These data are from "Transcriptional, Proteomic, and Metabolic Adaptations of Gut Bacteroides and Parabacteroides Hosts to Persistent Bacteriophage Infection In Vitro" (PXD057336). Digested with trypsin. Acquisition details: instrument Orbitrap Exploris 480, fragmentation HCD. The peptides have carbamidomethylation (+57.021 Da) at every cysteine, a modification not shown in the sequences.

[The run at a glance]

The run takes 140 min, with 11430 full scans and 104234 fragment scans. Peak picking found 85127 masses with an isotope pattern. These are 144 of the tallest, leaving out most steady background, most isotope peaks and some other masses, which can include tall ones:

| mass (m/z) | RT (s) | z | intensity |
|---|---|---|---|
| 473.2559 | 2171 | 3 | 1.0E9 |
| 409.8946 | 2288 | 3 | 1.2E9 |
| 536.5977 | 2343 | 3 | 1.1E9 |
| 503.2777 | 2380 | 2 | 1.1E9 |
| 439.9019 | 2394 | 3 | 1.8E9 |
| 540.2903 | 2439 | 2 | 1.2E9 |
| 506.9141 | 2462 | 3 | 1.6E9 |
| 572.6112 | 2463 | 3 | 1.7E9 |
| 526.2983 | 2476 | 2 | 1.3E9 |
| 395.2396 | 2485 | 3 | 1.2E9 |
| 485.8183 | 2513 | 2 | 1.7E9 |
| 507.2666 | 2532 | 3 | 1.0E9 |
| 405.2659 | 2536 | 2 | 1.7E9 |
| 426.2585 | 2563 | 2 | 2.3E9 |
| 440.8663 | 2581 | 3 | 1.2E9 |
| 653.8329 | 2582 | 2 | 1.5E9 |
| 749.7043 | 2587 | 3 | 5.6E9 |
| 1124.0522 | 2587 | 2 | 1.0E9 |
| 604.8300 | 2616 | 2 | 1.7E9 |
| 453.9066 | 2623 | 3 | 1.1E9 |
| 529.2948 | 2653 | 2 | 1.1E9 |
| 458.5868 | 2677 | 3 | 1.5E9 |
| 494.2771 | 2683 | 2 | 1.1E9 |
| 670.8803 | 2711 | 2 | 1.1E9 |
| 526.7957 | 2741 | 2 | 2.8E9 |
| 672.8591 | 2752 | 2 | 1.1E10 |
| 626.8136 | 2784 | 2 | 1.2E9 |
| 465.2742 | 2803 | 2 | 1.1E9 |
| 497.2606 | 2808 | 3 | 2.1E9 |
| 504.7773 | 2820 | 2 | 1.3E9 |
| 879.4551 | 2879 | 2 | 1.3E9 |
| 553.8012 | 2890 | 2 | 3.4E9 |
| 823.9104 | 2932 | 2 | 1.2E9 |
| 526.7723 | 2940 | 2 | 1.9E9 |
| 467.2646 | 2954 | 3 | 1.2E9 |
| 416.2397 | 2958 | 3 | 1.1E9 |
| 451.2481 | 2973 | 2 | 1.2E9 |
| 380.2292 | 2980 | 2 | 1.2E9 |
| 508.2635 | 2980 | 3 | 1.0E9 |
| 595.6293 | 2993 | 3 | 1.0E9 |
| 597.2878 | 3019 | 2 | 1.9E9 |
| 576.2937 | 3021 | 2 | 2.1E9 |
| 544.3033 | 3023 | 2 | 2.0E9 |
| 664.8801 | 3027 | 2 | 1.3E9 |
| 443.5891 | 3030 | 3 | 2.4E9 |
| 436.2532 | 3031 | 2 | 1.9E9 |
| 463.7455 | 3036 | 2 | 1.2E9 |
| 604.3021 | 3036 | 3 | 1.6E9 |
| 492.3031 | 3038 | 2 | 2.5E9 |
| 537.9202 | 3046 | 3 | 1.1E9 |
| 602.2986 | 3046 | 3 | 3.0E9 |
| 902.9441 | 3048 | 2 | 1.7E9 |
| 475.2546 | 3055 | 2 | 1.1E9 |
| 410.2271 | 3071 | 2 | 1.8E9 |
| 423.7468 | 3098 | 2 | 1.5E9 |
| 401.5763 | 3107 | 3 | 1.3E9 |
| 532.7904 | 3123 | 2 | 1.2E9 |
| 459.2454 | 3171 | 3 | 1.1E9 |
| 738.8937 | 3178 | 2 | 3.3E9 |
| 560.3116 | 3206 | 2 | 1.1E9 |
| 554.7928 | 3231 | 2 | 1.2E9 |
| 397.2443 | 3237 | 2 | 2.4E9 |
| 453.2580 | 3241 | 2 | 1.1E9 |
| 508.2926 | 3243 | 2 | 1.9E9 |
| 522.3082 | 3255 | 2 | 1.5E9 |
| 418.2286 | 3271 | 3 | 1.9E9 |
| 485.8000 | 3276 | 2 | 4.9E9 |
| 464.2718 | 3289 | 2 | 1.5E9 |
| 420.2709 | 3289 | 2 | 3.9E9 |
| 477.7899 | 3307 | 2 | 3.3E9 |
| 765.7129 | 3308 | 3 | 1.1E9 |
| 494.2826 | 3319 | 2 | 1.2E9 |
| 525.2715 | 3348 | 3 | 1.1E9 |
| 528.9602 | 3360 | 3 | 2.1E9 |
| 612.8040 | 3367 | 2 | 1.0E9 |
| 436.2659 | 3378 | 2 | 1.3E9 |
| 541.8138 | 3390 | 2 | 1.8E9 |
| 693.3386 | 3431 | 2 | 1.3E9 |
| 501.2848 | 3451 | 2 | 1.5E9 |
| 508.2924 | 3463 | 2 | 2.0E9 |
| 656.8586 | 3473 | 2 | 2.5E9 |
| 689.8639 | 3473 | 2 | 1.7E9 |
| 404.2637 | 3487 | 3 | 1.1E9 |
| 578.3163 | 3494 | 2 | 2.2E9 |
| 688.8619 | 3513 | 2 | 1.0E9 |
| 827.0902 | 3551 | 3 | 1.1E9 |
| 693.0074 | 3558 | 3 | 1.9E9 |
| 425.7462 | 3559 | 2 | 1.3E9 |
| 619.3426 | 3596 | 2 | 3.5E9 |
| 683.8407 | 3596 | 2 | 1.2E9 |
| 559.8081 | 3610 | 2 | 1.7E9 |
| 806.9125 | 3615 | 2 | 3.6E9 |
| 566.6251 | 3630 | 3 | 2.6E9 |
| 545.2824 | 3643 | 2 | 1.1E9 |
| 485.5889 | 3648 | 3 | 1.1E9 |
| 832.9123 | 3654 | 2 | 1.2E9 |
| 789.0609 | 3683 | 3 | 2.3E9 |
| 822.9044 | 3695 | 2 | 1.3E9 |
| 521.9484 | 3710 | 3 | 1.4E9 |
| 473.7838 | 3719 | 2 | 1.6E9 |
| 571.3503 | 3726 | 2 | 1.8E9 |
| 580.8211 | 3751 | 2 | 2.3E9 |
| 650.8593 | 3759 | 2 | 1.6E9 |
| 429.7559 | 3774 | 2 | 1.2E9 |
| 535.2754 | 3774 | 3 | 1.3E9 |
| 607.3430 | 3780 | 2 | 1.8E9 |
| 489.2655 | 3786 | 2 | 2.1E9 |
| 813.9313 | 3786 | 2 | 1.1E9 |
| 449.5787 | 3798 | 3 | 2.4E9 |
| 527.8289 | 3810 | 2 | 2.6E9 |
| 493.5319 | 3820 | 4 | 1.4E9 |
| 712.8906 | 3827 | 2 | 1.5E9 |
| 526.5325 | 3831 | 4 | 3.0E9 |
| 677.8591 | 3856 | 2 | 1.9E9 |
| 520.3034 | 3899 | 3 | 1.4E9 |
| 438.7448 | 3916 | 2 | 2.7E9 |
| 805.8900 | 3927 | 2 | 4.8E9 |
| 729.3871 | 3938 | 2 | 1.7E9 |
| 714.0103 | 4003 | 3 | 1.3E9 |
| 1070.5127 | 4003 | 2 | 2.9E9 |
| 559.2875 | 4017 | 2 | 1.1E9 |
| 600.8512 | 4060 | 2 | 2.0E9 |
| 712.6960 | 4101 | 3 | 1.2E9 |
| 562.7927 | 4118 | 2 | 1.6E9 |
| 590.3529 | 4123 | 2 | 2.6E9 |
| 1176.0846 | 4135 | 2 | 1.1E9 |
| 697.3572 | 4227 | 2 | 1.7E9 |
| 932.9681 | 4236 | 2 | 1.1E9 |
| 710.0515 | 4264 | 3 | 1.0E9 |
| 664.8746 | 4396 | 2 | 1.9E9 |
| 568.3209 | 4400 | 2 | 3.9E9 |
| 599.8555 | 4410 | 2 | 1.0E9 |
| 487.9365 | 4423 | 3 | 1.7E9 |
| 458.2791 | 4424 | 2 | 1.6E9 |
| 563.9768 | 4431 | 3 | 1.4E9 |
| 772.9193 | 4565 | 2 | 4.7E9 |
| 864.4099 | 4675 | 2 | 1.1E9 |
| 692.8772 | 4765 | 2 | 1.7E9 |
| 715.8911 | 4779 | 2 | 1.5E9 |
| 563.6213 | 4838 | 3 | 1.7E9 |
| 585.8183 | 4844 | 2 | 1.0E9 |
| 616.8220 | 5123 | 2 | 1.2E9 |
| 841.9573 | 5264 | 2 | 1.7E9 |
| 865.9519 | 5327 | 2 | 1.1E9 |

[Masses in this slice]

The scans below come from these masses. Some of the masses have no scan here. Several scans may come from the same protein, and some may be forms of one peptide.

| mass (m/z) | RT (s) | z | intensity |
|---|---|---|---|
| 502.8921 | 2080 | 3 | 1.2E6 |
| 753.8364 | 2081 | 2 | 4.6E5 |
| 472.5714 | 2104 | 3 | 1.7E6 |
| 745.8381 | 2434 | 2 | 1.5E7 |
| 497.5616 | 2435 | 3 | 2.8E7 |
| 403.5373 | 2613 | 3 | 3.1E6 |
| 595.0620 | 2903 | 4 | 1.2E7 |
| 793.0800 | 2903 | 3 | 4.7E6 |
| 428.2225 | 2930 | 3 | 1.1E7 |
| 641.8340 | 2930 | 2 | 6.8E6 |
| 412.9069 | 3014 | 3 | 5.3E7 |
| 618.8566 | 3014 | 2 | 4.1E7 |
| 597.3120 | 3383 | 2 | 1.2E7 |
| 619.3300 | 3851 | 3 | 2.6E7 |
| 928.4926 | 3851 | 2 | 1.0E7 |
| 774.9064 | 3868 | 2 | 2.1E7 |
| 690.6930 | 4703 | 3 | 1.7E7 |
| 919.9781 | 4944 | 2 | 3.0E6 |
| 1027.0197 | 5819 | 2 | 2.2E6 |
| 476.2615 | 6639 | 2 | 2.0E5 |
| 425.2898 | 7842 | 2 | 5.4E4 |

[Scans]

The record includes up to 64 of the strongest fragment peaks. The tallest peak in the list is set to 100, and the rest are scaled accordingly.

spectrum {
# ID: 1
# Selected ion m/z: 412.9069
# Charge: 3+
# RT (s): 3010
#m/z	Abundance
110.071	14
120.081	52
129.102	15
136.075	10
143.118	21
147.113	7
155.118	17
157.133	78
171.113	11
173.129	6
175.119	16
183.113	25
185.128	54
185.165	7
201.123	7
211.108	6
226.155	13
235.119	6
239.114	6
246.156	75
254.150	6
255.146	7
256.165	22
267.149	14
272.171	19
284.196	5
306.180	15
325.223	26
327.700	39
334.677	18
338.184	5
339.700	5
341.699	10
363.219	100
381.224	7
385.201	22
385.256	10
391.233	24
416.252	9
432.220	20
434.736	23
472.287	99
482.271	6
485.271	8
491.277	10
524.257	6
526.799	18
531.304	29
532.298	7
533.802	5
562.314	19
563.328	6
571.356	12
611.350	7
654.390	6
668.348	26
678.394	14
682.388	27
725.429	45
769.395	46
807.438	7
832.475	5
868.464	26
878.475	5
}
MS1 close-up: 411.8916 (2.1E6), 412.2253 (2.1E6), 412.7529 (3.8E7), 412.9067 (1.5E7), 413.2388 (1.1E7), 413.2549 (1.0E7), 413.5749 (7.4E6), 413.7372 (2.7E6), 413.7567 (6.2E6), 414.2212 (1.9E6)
Proposed peptide: LAAIVTHVADAR
How sure: 0.99
Lower-ranked matches: none found
Source protein: O-acetylhomoserine aminocarboxypropyltransferase/cysteine synthase (DWX27_17715, A0A3E4KQE8, Bacteroides intestinalis)
Peaks accounted for:
ion	m/z
a2+	157.133
y2+	246.156
b2+	185.128
y7+	769.395
y8+	868.464
y6+	668.348
y8++	434.736
b3+	256.165
y7++	385.201
y4+	432.220
y11++	562.314
y6++	334.677
y10++	526.799
y1+	175.119
imm. H	110.071
y9++	491.277
y9-H2O++	482.271
internal AIV	284.196
internal VTH	338.184

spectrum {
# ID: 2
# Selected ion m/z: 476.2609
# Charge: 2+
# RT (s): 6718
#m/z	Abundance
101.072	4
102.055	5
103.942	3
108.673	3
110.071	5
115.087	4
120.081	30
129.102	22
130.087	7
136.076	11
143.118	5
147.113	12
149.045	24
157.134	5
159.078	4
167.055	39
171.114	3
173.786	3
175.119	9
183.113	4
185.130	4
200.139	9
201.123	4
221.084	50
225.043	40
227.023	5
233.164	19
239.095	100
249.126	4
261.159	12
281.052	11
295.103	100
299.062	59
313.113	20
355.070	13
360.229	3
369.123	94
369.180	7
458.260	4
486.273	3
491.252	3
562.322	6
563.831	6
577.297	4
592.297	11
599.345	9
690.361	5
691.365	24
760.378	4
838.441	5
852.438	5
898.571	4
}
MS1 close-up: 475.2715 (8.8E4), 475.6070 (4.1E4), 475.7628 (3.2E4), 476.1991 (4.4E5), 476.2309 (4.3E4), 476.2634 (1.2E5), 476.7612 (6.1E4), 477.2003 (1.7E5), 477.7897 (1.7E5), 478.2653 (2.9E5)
Proposed peptide: none found

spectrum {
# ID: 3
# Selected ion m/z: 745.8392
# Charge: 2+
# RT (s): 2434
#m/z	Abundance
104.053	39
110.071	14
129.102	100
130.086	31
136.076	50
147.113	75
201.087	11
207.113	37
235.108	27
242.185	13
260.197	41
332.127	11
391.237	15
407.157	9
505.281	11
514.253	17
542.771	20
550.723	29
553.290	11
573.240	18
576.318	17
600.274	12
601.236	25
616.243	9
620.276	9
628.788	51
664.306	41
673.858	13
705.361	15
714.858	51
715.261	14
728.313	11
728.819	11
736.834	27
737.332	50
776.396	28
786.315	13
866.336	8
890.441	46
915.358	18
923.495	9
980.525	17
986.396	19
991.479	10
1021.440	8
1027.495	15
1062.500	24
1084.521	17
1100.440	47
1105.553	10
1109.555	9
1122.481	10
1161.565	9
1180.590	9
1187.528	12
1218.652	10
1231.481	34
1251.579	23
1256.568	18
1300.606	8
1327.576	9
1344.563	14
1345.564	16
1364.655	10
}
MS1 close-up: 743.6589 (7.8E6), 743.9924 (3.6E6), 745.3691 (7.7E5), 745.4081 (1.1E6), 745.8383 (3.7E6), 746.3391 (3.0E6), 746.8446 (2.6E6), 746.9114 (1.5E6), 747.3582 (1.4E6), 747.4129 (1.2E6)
Proposed peptide: YAGDGHNAEANMLK
How sure: 0.99
Lower-ranked matches: none found
Source protein: dITP/XTP pyrophosphatase (DW712_21985, A0A139LIV8, Bacteroides intestinalis)
Peaks accounted for:
ion	m/z
y1-H2O+	129.102
y1+	147.113
y12++	628.788
imm. Y	136.076
b11+	1100.440
y8+	890.441
y13++	664.306
y2+	260.197
imm. M	104.053
a2+	207.113
b12+	1231.481
y1-NH3+	130.086
b11++	550.723
y7+	776.396
p-H2O++	736.834
b2+	235.108
b6+	601.236
b10+	986.396
a6+	573.240
b9+	915.358
y12+	1256.568
y10+	1084.521
y5+	576.318
y9++	514.253
b13+ M+1	1345.564
y6+	705.361
y3+	391.237
y9+	1027.495
b13+	1344.563
imm. H	110.071
b8+	786.315
y2-H2O+	242.185
y11++	600.274
internal AE	201.087
y4+	505.281
b4+	407.157
b12++	616.243
y12-NH3++	620.276

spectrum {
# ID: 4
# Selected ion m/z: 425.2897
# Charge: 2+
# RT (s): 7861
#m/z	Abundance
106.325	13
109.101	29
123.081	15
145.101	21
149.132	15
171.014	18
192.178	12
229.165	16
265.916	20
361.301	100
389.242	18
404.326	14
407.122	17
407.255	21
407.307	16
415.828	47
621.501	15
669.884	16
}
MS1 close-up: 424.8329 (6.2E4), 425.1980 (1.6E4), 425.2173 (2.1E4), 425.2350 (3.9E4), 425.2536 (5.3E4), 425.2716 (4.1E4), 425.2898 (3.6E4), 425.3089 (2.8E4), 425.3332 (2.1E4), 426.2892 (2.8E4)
Proposed peptide: no peptide assigned

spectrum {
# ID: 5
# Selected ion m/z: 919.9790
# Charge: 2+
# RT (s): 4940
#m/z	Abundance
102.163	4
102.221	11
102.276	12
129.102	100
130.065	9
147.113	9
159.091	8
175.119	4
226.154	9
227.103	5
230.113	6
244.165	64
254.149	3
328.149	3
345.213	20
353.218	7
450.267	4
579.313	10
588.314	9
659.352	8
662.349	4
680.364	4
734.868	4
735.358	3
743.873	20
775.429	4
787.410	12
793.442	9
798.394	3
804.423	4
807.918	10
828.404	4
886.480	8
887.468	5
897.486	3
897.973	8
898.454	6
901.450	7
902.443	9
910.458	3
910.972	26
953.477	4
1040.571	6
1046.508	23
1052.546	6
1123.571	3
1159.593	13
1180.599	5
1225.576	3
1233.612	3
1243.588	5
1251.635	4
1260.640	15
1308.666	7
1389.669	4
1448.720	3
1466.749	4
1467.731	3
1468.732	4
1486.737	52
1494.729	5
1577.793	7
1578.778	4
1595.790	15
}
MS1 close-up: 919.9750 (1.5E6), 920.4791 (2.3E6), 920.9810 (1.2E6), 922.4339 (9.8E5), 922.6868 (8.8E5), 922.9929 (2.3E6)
Proposed peptide: [-17.0265]-QLKPETLCVQAGWTPK
How sure: 0.99
Lower-ranked matches: none found
Source protein: O-acetylhomoserine aminocarboxypropyltransferase/cysteine synthase (DWX27_17715, A0A3E4KQE8, Bacteroides intestinalis)
Peaks accounted for:
ion	m/z
y1-H2O+	129.102
y2+	244.165
y13+	1486.737
p-H2O++	910.972
y9+	1046.508
y13++	743.873
y3+	345.213
y11+	1260.640
b14+	1595.790
y10+	1159.593
y7+	787.410
y14++	807.918
b5+	579.313
y2-H2O+	226.154
y1+	147.113
b7+	793.442
y5+	588.314
y8+	886.480
imm. W	159.091
y6+	659.352
b3+	353.218
b12+	1308.666
b14-H2O+	1577.793
b9+	1052.546
b13+	1494.729
b10+	1180.599
internal PE	227.103
b11+	1251.635
b8+	953.477
a13+	1466.749
b14-NH3+	1578.778
b6+	680.364
b7-H2O+	775.429
b6-H2O+	662.349
y13-H2O++	734.868
y12+	1389.669
y13-H2O+	1468.732
b4+	450.267
b14++	798.394
internal PET	328.149
y13-NH3++	735.358

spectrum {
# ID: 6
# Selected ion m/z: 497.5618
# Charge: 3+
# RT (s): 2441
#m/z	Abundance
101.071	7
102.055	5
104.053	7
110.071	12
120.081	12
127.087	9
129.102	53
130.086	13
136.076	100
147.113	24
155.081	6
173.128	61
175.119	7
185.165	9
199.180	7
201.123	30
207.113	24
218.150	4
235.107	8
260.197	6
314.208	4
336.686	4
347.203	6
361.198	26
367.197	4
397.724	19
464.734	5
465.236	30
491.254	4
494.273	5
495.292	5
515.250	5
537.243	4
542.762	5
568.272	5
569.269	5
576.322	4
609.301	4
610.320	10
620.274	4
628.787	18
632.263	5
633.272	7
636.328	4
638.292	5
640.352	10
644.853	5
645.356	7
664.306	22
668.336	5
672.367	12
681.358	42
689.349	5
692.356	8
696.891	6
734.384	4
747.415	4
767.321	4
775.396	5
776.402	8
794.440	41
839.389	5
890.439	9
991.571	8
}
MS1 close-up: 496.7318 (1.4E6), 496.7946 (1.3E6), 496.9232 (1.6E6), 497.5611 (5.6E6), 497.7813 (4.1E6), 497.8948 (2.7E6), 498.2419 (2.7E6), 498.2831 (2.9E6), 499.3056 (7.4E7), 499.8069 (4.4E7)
Same neutral mass as scan 3, at another charge and at about the same time. The peaks in common include scan 3's b2+, y1+, y2+, y5+, y7+, y8+, y12++ and y13++.
Proposed peptide: YAGDGHNAEANMLK
How sure: 0.99
Lower-ranked matches: none found
Source protein: dITP/XTP pyrophosphatase (DW712_21985, A0A139LIV8, Bacteroides intestinalis)
Peaks accounted for:
ion	m/z
imm. Y	136.076
y1-H2O+	129.102
a2+	207.113
y1+	147.113
y13++	664.306
y12++	628.787
y1-NH3+	130.086
imm. H	110.071
y8+	890.439
y7+	776.402
b2+	235.107
imm. M	104.053
y2+	260.197
y10++	542.762
imm. E	102.055
y12-NH3++	620.274
y5+	576.322

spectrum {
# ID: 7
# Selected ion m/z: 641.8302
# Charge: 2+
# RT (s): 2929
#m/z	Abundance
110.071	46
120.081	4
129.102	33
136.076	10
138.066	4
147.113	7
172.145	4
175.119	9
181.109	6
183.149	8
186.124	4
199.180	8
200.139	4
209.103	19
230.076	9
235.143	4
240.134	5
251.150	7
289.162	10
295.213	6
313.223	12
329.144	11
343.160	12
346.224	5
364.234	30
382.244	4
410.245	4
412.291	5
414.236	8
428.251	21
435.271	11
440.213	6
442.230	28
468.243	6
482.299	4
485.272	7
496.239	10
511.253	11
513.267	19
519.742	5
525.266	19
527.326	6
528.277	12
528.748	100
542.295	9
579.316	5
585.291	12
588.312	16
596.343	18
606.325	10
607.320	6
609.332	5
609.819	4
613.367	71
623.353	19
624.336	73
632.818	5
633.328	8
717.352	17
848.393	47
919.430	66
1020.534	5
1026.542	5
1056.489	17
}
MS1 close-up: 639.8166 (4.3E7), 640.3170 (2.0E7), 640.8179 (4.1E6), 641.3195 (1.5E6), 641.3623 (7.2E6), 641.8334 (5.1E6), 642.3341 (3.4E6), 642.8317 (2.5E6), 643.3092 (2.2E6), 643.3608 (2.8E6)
Proposed peptide: LLHAMEGIENR
How sure: 0.99
Lower-ranked matches: none found
Source protein: dITP/XTP pyrophosphatase (DW712_21985, A0A139LIV8, Bacteroides intestinalis)
Peaks accounted for:
ion	m/z
y9++	528.748
y8+	919.430
y7+	848.393
imm. H	110.071
b3+	364.234
internal HA	209.103
y6+	717.352
y9+	1056.489
y5+	588.312
y10++	585.291
b4+	435.271
y2+	289.162
y1+	175.119
a2+	199.180
internal LH	251.150
internal HA-CO	181.109
y9-H2O++	519.742
b3-H2O+	346.224

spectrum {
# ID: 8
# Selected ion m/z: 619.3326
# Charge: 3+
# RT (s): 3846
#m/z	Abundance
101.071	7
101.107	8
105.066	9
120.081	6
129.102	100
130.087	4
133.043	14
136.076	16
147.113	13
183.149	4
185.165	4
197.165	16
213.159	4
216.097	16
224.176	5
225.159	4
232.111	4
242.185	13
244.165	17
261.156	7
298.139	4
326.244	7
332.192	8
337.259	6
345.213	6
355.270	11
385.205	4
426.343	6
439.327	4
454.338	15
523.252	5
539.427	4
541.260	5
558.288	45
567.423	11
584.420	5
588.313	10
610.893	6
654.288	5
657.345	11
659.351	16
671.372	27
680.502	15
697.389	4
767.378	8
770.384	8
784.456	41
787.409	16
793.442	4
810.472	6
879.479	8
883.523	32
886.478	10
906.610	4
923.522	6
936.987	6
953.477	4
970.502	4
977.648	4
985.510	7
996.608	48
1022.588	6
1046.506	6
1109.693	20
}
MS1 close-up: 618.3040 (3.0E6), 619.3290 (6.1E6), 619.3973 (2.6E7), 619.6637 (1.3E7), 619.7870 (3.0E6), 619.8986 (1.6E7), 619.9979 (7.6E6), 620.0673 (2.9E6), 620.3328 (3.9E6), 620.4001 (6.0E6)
Relative to scan 5, this peptide measures about 17.03 Da heavier. Recurring here: that scan's y1+, y2+, y3+, y5+, y6+, y7+, y8+ and y9+. Moved by the same mass: scan 5's b6+ to 697.389, b7+ to 810.472, b8+ to 970.502.
Proposed peptide: QLKPETLCVQAGWTPK
How sure: 0.90
Lower-ranked matches: none found
Source protein: O-acetylhomoserine aminocarboxypropyltransferase/cysteine synthase (DWX27_17715, A0A3E4KQE8, Bacteroides intestinalis)
Peaks accounted for:
ion	m/z
y1-H2O+	129.102
y2+	244.165
y7+	787.409
y6+	659.351
imm. C(cam)	133.043
y1+	147.113
y8+	886.478
y5+	588.313
y7-NH3+	770.384
imm. K	101.107
a1+	101.071
y3+	345.213
y9+	1046.506
b7+	810.472
b7-NH3+	793.442
y1-NH3+	130.087
b6+	697.389
b8-NH3+	953.477
y7-H2O++	385.205
b8+	970.502
Probably mixed in: KLLVILPEANK (2+, m/z 619.40): b2+ 242.185, y2+ 261.156, y3+ 332.192, b3+ 355.270, b4+ 454.338, y5+ 558.288, b5+ 567.423, y6+ 671.372, b6+ 680.502, y7+ 784.456, y8+ 883.523, y9+ 996.608, y10+ 1109.693

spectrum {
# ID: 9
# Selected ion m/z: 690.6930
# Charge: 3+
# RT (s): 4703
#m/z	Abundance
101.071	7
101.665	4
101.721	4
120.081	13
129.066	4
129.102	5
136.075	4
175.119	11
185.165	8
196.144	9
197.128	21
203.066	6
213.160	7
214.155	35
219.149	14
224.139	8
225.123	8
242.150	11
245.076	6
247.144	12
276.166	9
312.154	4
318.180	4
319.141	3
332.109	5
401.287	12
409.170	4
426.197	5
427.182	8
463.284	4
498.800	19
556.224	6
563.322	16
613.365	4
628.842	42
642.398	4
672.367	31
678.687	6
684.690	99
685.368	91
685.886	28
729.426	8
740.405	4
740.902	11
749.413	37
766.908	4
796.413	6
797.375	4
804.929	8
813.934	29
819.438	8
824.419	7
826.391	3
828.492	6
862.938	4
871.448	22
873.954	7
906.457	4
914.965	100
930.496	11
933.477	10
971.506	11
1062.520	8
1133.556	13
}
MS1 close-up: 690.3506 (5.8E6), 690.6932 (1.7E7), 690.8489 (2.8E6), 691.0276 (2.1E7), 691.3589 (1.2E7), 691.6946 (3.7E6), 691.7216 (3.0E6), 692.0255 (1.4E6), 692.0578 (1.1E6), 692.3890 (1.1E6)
Proposed peptide: QLSDEQLMEAGVRPDLIR
How sure: 0.99
Lower-ranked matches: none found
Source protein: O-acetylhomoserine aminocarboxypropyltransferase/cysteine synthase (DWX27_17715, A0A3E4KQE8, Bacteroides intestinalis)
Peaks accounted for:
ion	m/z
y16++	914.965
p-H2O+++	684.690
y11++	628.842
y13++	749.413
a2+	214.155
y14++	813.934
y15++	871.448
y9++	498.800
y10++	563.322
y3+	401.287
y13-NH3++	740.902
y17++	971.506
y1+	175.119
b2+	242.150
b2-NH3+	225.123
b4-NH3+	427.182
y14-H2O++	804.929
b2-H2O+	224.139
a1+	101.071
internal SD	203.066
internal DE	245.076
b5-NH3+	556.224
internal SDE	332.109
b4-H2O+	426.197
y16-NH3++	906.457
y8++	463.284
b3-NH3+	312.154
y5+	613.365
y13-H2O++	740.405
internal AG	129.066
y15-NH3++	862.938
b15-H2O++	826.391
Probably mixed in: VFAENFPIADTR (2+, m/z 690.35): b2+ 247.144, y2+ 276.166, b3+ 318.180, y6+ 672.367, y7+ 819.438, y8+ 933.477, y9+ 1062.520, y10+ 1133.556

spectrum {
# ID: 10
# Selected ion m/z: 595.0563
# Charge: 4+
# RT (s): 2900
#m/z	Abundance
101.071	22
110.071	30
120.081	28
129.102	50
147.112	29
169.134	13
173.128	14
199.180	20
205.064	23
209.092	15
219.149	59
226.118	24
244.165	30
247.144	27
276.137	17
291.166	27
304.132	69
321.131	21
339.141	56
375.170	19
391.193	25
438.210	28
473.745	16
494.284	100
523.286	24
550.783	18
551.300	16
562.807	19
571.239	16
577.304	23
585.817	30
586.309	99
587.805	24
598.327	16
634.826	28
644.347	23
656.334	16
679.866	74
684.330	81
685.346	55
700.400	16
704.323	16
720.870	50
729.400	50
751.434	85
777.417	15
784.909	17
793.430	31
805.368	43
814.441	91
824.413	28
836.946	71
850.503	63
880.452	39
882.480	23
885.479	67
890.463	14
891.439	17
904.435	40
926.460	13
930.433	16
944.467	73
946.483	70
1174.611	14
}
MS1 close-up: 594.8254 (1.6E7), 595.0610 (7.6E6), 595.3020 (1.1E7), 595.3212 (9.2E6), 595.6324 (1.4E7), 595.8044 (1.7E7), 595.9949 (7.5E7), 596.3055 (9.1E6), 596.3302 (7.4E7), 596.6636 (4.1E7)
Proposed peptide: ILQQDPEIATGAGHHSVIHEPK
How sure: 0.90
Lower-ranked matches: none found
Source protein: Arabinan endo-1,5-alpha-L-arabinosidase (EAJ06_18125, A0A415A2U2, Bacteroides intestinalis)
Peaks accounted for:
ion	m/z
y13++	685.346
y14++	720.870
y1-H2O+	129.102
imm. H	110.071
y2+	244.165
y1+	147.112
b7+	824.413
y12++	634.826
imm. Q	101.071
a2+	199.180
b15++	784.909
b5+	598.327
y15++	777.417
y17++	890.463
Probably mixed in: M[+15.9949]GVAPTISGPSR (2+, m/z 594.81): b2+ 205.064, b3+ 304.132, b4+ 375.170, y8+ 814.441, y9+ 885.479

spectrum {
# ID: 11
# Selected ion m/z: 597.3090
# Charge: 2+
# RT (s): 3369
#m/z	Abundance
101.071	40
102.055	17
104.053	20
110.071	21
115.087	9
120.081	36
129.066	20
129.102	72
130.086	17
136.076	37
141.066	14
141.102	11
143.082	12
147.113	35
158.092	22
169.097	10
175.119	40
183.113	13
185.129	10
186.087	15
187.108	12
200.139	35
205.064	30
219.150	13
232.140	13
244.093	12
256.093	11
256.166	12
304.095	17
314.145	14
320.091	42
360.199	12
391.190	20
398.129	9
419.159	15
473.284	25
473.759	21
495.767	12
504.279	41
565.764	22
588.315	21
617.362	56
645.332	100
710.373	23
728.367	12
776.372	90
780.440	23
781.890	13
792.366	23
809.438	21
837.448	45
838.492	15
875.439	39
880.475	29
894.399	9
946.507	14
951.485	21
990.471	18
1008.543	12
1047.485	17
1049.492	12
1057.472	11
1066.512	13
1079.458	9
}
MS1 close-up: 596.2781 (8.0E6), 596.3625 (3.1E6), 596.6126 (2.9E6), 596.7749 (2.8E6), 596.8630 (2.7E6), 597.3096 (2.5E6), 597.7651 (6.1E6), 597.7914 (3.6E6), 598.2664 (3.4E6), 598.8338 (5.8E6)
Proposed peptide: NAQAVAEYLSK
How sure: 0.99
Lower-ranked matches: none found
Source protein: O-acetylhomoserine aminocarboxypropyltransferase/cysteine synthase (DWX27_17715, A0A3E4KQE8, Bacteroides intestinalis)
Peaks accounted for:
ion	m/z
y1-H2O+	129.102
imm. Q	101.071
imm. Y	136.076
y1+	147.113
y8+	880.475
y6+	710.373
a2+	158.092
y7+	809.438
y1-NH3+	130.086
imm. E	102.055
b2+	186.087
b3+	314.145
y9-H2O++	495.767
y9+	1008.543
Probably mixed in: M[+15.9949]GDVMGDLQGR (2+, m/z 597.76): y1+ 175.119, b2+ 205.064, y2+ 232.140, b3+ 320.091, y3+ 360.199, b4+ 419.159, y4+ 473.284, y6+ 645.332, y7+ 776.372, y8+ 875.439, y9+ 990.471, y10+ 1047.485

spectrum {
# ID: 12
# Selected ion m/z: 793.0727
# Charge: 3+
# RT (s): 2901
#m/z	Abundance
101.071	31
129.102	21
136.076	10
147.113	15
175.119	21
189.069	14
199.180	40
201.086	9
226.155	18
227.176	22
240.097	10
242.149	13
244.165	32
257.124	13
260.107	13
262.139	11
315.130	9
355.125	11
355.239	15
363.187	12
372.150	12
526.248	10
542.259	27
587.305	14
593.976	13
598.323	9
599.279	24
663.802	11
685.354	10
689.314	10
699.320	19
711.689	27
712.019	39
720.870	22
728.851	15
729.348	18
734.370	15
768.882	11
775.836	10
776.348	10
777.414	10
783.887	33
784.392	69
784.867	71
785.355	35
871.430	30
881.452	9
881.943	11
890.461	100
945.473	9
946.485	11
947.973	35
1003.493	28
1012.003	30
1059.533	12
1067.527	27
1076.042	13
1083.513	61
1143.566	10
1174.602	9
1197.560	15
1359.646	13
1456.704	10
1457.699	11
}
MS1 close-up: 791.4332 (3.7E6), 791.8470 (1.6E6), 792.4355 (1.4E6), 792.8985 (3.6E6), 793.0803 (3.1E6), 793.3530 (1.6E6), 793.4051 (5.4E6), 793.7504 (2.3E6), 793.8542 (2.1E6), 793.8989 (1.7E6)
Same neutral mass as scan 10, at another charge and at about the same time. The peaks in common include scan 10's b5+, y1+, y2+, y13++, y14++, y15++ and y17++.
Proposed peptide: ILQQDPEIATGAGHHSVIHEPK
How sure: 0.90
Lower-ranked matches: none found
Source protein: Arabinan endo-1,5-alpha-L-arabinosidase (EAJ06_18125, A0A415A2U2, Bacteroides intestinalis)
Peaks accounted for:
ion	m/z
y17++	890.461
a2+	199.180
y18++	947.973
y2+	244.165
imm. Q	101.071
y19++	1012.003
y19-NH3++	1003.493
b20++	1067.527
b2+	227.176
y14++	720.870
y1-H2O+	129.102
y1+	147.113
b3+	355.239
y20++	1076.042
internal QQD	372.150
y17-NH3++	881.943
y15++	777.414
y13++	685.354
b5+	598.323
y17-H2O++	881.452
Probably mixed in: KPTDGAAGVVYYTDK (2+, m/z 792.90): b2+ 226.155, y2+ 262.139, y3+ 363.187, y4+ 526.248, y5+ 689.314, y11+ 1143.566, y13+ 1359.646, y14+ 1456.704

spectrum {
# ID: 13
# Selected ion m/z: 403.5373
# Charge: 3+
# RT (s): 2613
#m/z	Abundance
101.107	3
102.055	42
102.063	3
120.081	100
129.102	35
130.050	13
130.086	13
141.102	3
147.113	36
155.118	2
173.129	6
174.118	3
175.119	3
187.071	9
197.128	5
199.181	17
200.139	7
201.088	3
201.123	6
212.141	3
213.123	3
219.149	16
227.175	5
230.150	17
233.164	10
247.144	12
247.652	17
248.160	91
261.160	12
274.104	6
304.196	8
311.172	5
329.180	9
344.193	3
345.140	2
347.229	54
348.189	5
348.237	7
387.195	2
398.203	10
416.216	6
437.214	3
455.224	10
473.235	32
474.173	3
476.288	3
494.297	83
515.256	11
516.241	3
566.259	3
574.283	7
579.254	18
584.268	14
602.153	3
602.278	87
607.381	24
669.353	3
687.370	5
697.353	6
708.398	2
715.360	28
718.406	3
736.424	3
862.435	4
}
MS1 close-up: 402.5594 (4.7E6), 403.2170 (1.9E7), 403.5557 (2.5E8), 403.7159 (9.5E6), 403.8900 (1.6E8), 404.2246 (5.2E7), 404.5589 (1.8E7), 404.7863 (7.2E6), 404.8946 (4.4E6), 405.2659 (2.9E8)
Proposed peptide: no reliable match
A peptide near this m/z would explain some peaks: KAESGELFVTK (3+, m/z 403.56): y1+ 147.113, b2+ 200.139, y2+ 248.160, b3+ 329.180, y3+ 347.229, b4+ 416.216, b5+ 473.235, y4+ 494.297, b6+ 602.278, y5+ 607.381, b7+ 715.360, y6+ 736.424, b8+ 862.435

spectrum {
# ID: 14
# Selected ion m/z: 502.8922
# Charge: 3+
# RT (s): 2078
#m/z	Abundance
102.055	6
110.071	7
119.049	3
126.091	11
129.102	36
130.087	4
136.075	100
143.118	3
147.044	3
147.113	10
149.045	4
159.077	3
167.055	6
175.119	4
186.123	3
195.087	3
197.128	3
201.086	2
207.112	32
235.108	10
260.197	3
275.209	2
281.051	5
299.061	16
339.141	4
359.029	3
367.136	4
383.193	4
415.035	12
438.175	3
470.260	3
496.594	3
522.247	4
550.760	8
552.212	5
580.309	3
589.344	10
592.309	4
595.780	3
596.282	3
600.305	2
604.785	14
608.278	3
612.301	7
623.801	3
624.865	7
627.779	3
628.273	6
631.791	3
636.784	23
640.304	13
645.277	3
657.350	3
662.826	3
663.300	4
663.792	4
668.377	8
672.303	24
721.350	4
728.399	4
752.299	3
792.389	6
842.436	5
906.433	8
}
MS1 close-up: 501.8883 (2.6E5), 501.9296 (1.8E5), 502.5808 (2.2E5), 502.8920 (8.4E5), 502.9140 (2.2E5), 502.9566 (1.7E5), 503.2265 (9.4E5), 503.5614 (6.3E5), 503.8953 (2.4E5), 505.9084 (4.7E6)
Relative to scan 3, this peptide measures about 15.99 Da heavier. The peaks in common include that scan's b2+, y1+ and y2+. Moved by the same mass, divided by the ion's charge: scan 3's y5+ to 592.309, y6+ to 721.350, y7+ to 792.389, y8+ to 906.433, y9++ to 522.247.
Proposed peptide: YAGDGHNAEANM[+15.9949]LK
How sure: 0.99
Lower-ranked matches: none found
Source protein: dITP/XTP pyrophosphatase (DW712_21985, A0A139LIV8, Bacteroides intestinalis)
Peaks accounted for:
ion	m/z
imm. Y	136.075
y1-H2O+	129.102
a2+	207.112
y13++	672.303
y12++	636.784
y12-CH4SO++	604.785
y13-CH4SO++	640.304
b2+	235.108
y1+	147.113
y8+	906.433
y10++	550.760
imm. H	110.071
y12-NH3++	628.273
y7+	792.389
imm. E	102.055
y8-CH4SO+	842.436
y5+	592.309
y1-NH3+	130.087
internal GDGH	367.136
y9++	522.247
y13-NH3++	663.792
y6+	721.350
y13-H2O++	663.300
y2+	260.197
y12-H2O++	627.779
internal GH	195.087
y11++	608.278
internal AE	201.086

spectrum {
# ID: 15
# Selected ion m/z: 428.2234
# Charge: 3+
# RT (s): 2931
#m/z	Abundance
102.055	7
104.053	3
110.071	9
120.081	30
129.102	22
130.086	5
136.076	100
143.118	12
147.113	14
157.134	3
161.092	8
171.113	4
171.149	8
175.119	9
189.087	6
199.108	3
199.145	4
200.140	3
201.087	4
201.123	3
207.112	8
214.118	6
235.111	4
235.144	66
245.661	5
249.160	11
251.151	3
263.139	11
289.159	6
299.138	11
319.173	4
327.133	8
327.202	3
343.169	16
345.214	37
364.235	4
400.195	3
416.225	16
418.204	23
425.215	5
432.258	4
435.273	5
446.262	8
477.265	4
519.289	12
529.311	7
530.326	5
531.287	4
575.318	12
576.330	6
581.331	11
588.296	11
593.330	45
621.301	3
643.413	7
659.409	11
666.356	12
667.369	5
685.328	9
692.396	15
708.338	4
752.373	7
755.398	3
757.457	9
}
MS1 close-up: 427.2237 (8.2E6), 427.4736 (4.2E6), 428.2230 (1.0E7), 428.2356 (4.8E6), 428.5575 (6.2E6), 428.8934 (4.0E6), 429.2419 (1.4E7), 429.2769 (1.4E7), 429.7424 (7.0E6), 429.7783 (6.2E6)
The same neutral mass as scan 7, at another charge and at about the same time. The peaks in common include scan 7's b3+, b4+, y1+ and y2+.
Proposed peptide: LLHAMEGIENR
How sure: 0.90
Lower-ranked matches: none found
Source protein: dITP/XTP pyrophosphatase (DW712_21985, A0A139LIV8, Bacteroides intestinalis)
Peaks accounted for:
ion	m/z
y3+	418.204
imm. H	110.071
y1+	175.119
b7+	752.373
imm. E	102.055
y2+	289.159
b4+	435.273
y4+	531.287
b3+	364.235
y3-H2O+	400.195
imm. M	104.053
Probably mixed in: YVFTPTK (2+, m/z 428.23): y1+ 147.113, b2+ 263.139, y3+ 345.214, y4+ 446.262, y5+ 593.330, y6+ 692.396

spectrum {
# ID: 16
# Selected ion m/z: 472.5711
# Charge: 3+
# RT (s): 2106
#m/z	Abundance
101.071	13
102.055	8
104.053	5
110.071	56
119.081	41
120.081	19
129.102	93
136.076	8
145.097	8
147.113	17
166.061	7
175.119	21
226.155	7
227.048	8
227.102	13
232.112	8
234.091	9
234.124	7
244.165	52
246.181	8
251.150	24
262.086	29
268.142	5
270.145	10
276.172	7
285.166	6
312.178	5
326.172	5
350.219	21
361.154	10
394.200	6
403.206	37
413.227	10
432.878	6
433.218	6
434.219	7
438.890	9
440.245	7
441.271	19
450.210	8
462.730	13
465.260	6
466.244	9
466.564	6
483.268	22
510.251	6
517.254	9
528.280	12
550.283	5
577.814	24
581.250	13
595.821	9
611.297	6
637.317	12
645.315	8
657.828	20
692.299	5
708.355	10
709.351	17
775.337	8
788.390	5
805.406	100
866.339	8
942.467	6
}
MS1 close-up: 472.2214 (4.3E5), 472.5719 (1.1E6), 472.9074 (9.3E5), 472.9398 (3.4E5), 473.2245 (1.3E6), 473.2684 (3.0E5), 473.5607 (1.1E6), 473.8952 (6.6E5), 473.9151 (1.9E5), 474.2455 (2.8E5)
Proposed peptide: TCVLHPASHTHR
How sure: 0.99
Lower-ranked matches: none found
Source protein: O-acetylhomoserine aminocarboxypropyltransferase/cysteine synthase (DWX27_17715, A0A3E4KQE8, Bacteroides intestinalis)
Peaks accounted for:
ion	m/z
y7+	805.406
imm. H	110.071
y7++	403.206
b2+	262.086
internal LH	251.150
y10++	577.814
y1+	175.119
internal VLH	350.219
y11++	657.828
y8-H2O++	462.730
y5+	637.317
y9++	528.280
b3+	361.154
y3+	413.227
b6+	708.355
y11+++	438.890
a2+	234.091
b5+	611.297
p-H2O+++	466.564
y8+	942.467
y7-H2O++	394.200
internal CVLH	510.251
y4+	550.283
y2+	312.178

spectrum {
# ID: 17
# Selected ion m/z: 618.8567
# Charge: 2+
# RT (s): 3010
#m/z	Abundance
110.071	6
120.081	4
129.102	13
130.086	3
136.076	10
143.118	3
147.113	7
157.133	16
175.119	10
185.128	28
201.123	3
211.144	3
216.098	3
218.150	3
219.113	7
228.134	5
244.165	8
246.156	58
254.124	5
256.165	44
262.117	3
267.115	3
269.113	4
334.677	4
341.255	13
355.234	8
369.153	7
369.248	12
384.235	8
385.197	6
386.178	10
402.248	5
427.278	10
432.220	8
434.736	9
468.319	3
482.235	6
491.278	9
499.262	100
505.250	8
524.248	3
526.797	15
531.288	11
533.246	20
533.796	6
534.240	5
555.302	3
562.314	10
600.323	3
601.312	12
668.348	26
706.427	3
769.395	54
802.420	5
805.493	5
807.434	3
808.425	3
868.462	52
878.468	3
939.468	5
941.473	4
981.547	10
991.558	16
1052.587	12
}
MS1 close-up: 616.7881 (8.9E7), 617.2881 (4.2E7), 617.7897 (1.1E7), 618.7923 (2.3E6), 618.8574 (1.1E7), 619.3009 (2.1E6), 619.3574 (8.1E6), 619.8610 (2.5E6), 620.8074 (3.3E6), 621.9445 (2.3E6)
Same neutral mass as scan 1, at another charge and at about the same time. The peaks in common include scan 1's y6++, y7+, y7++, y8+, y8++, y9++, y10++ and y11++.
Proposed peptide: LAAIVTHVADAR
How sure: 0.99
Lower-ranked matches: none found
Source protein: O-acetylhomoserine aminocarboxypropyltransferase/cysteine synthase (DWX27_17715, A0A3E4KQE8, Bacteroides intestinalis)
Peaks accounted for:
ion	m/z
y2+	246.156
y7+	769.395
y8+	868.462
b3+	256.165
b2+	185.128
y6+	668.348
b10+	991.558
a2+	157.133
y10++	526.797
a4+	341.255
b4+	369.248
y10+	1052.587
y5+	531.288
y11++	562.314
y9+	981.547
y1+	175.119
y9++	491.278
y8++	434.736
internal AAIV	355.234
y4+	432.220
imm. H	110.071
y7++	385.197
b8+	805.493
y6++	334.677
internal VT	201.123
b5+	468.319
b7+	706.427

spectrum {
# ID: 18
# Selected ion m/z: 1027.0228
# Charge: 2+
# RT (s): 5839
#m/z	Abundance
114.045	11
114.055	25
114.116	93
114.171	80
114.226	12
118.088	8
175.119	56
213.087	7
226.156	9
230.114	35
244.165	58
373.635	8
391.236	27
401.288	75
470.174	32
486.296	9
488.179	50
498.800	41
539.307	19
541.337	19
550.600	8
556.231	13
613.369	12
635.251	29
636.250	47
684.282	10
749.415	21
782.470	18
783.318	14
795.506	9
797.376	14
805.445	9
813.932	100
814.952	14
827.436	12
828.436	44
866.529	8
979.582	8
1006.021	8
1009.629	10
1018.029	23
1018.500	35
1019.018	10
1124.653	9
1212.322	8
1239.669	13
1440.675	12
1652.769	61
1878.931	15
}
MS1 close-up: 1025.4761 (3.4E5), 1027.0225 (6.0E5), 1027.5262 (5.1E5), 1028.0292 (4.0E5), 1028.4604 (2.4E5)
Against scan 9, this peptide measures about 17.03 Da lighter. The peaks in common include that scan's y1+, y3+, y5+, y9++, y13++ and y14++.
Proposed peptide: [-17.0265]-QLSDEQLMEAGVRPDLIR
How sure: 0.90
Lower-ranked matches: none found
Source protein: O-acetylhomoserine aminocarboxypropyltransferase/cysteine synthase (DWX27_17715, A0A3E4KQE8, Bacteroides intestinalis)
Peaks accounted for:
ion	m/z
y14++	813.932
y3+	401.288
b15+	1652.769
y1+	175.119
y9++	498.800
p-NH3++	1018.500
p-H2O++	1018.029
y13++	749.415
b17+	1878.931
b7+	797.376
y11-NH3+	1239.669
b5+	556.231
b13+	1440.675
y5+	613.369
b6+	684.282
y9-NH3+	979.582
internal PD	213.087

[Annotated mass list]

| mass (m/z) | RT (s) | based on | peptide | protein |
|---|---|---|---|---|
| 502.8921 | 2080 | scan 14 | YAGDGHNAEANM[+15.9949]LK | dITP/XTP pyrophosphatase (A0A139LIV8) |
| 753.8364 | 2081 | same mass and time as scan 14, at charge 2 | YAGDGHNAEANM[+15.9949]LK | dITP/XTP pyrophosphatase (A0A139LIV8) |
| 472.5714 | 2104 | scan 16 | TCVLHPASHTHR | O-acetylhomoserine aminocarboxypropyltransferase/cysteine synthase (A0A3E4KQE8) |
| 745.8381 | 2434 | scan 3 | YAGDGHNAEANMLK | dITP/XTP pyrophosphatase (A0A139LIV8) |
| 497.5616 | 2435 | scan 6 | YAGDGHNAEANMLK | dITP/XTP pyrophosphatase (A0A139LIV8) |
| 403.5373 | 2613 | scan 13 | no label | - |
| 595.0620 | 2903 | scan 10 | ILQQDPEIATGAGHHSVIHEPK | Arabinan endo-1,5-alpha-L-arabinosidase (A0A415A2U2) |
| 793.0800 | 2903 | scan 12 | ILQQDPEIATGAGHHSVIHEPK | Arabinan endo-1,5-alpha-L-arabinosidase (A0A415A2U2) |
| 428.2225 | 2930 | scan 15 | LLHAMEGIENR | dITP/XTP pyrophosphatase (A0A139LIV8) |
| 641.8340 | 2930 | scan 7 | LLHAMEGIENR | dITP/XTP pyrophosphatase (A0A139LIV8) |
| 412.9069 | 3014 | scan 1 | LAAIVTHVADAR | O-acetylhomoserine aminocarboxypropyltransferase/cysteine synthase (A0A3E4KQE8) |
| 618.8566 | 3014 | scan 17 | LAAIVTHVADAR | O-acetylhomoserine aminocarboxypropyltransferase/cysteine synthase (A0A3E4KQE8) |
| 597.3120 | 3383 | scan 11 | NAQAVAEYLSK | O-acetylhomoserine aminocarboxypropyltransferase/cysteine synthase (A0A3E4KQE8) |
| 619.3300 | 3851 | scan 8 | QLKPETLCVQAGWTPK | O-acetylhomoserine aminocarboxypropyltransferase/cysteine synthase (A0A3E4KQE8) |
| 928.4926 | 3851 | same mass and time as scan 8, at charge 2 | QLKPETLCVQAGWTPK | O-acetylhomoserine aminocarboxypropyltransferase/cysteine synthase (A0A3E4KQE8) |
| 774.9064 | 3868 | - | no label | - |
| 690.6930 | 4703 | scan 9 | QLSDEQLMEAGVRPDLIR | O-acetylhomoserine aminocarboxypropyltransferase/cysteine synthase (A0A3E4KQE8) |
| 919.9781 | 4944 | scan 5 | [-17.0265]-QLKPETLCVQAGWTPK | O-acetylhomoserine aminocarboxypropyltransferase/cysteine synthase (A0A3E4KQE8) |
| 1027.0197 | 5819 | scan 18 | [-17.0265]-QLSDEQLMEAGVRPDLIR | O-acetylhomoserine aminocarboxypropyltransferase/cysteine synthase (A0A3E4KQE8) |
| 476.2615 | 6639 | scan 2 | no label | - |
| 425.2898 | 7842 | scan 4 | no label | - |

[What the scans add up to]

- Scans 1, 5, 8, 9, 11, 16, 17 and 18: 5 peptides of O-acetylhomoserine aminocarboxypropyltransferase/cysteine synthase (DWX27_17715, A0A3E4KQE8, Bacteroides intestinalis). These scans cover residues 4-19, 301-311 and 364-405 of its 426 residues.
- Scans 3, 6, 7, 14 and 15: 2 peptides of dITP/XTP pyrophosphatase (DW712_21985, A0A139LIV8, Bacteroides intestinalis). These scans cover residues 89-113 of its 194 residues.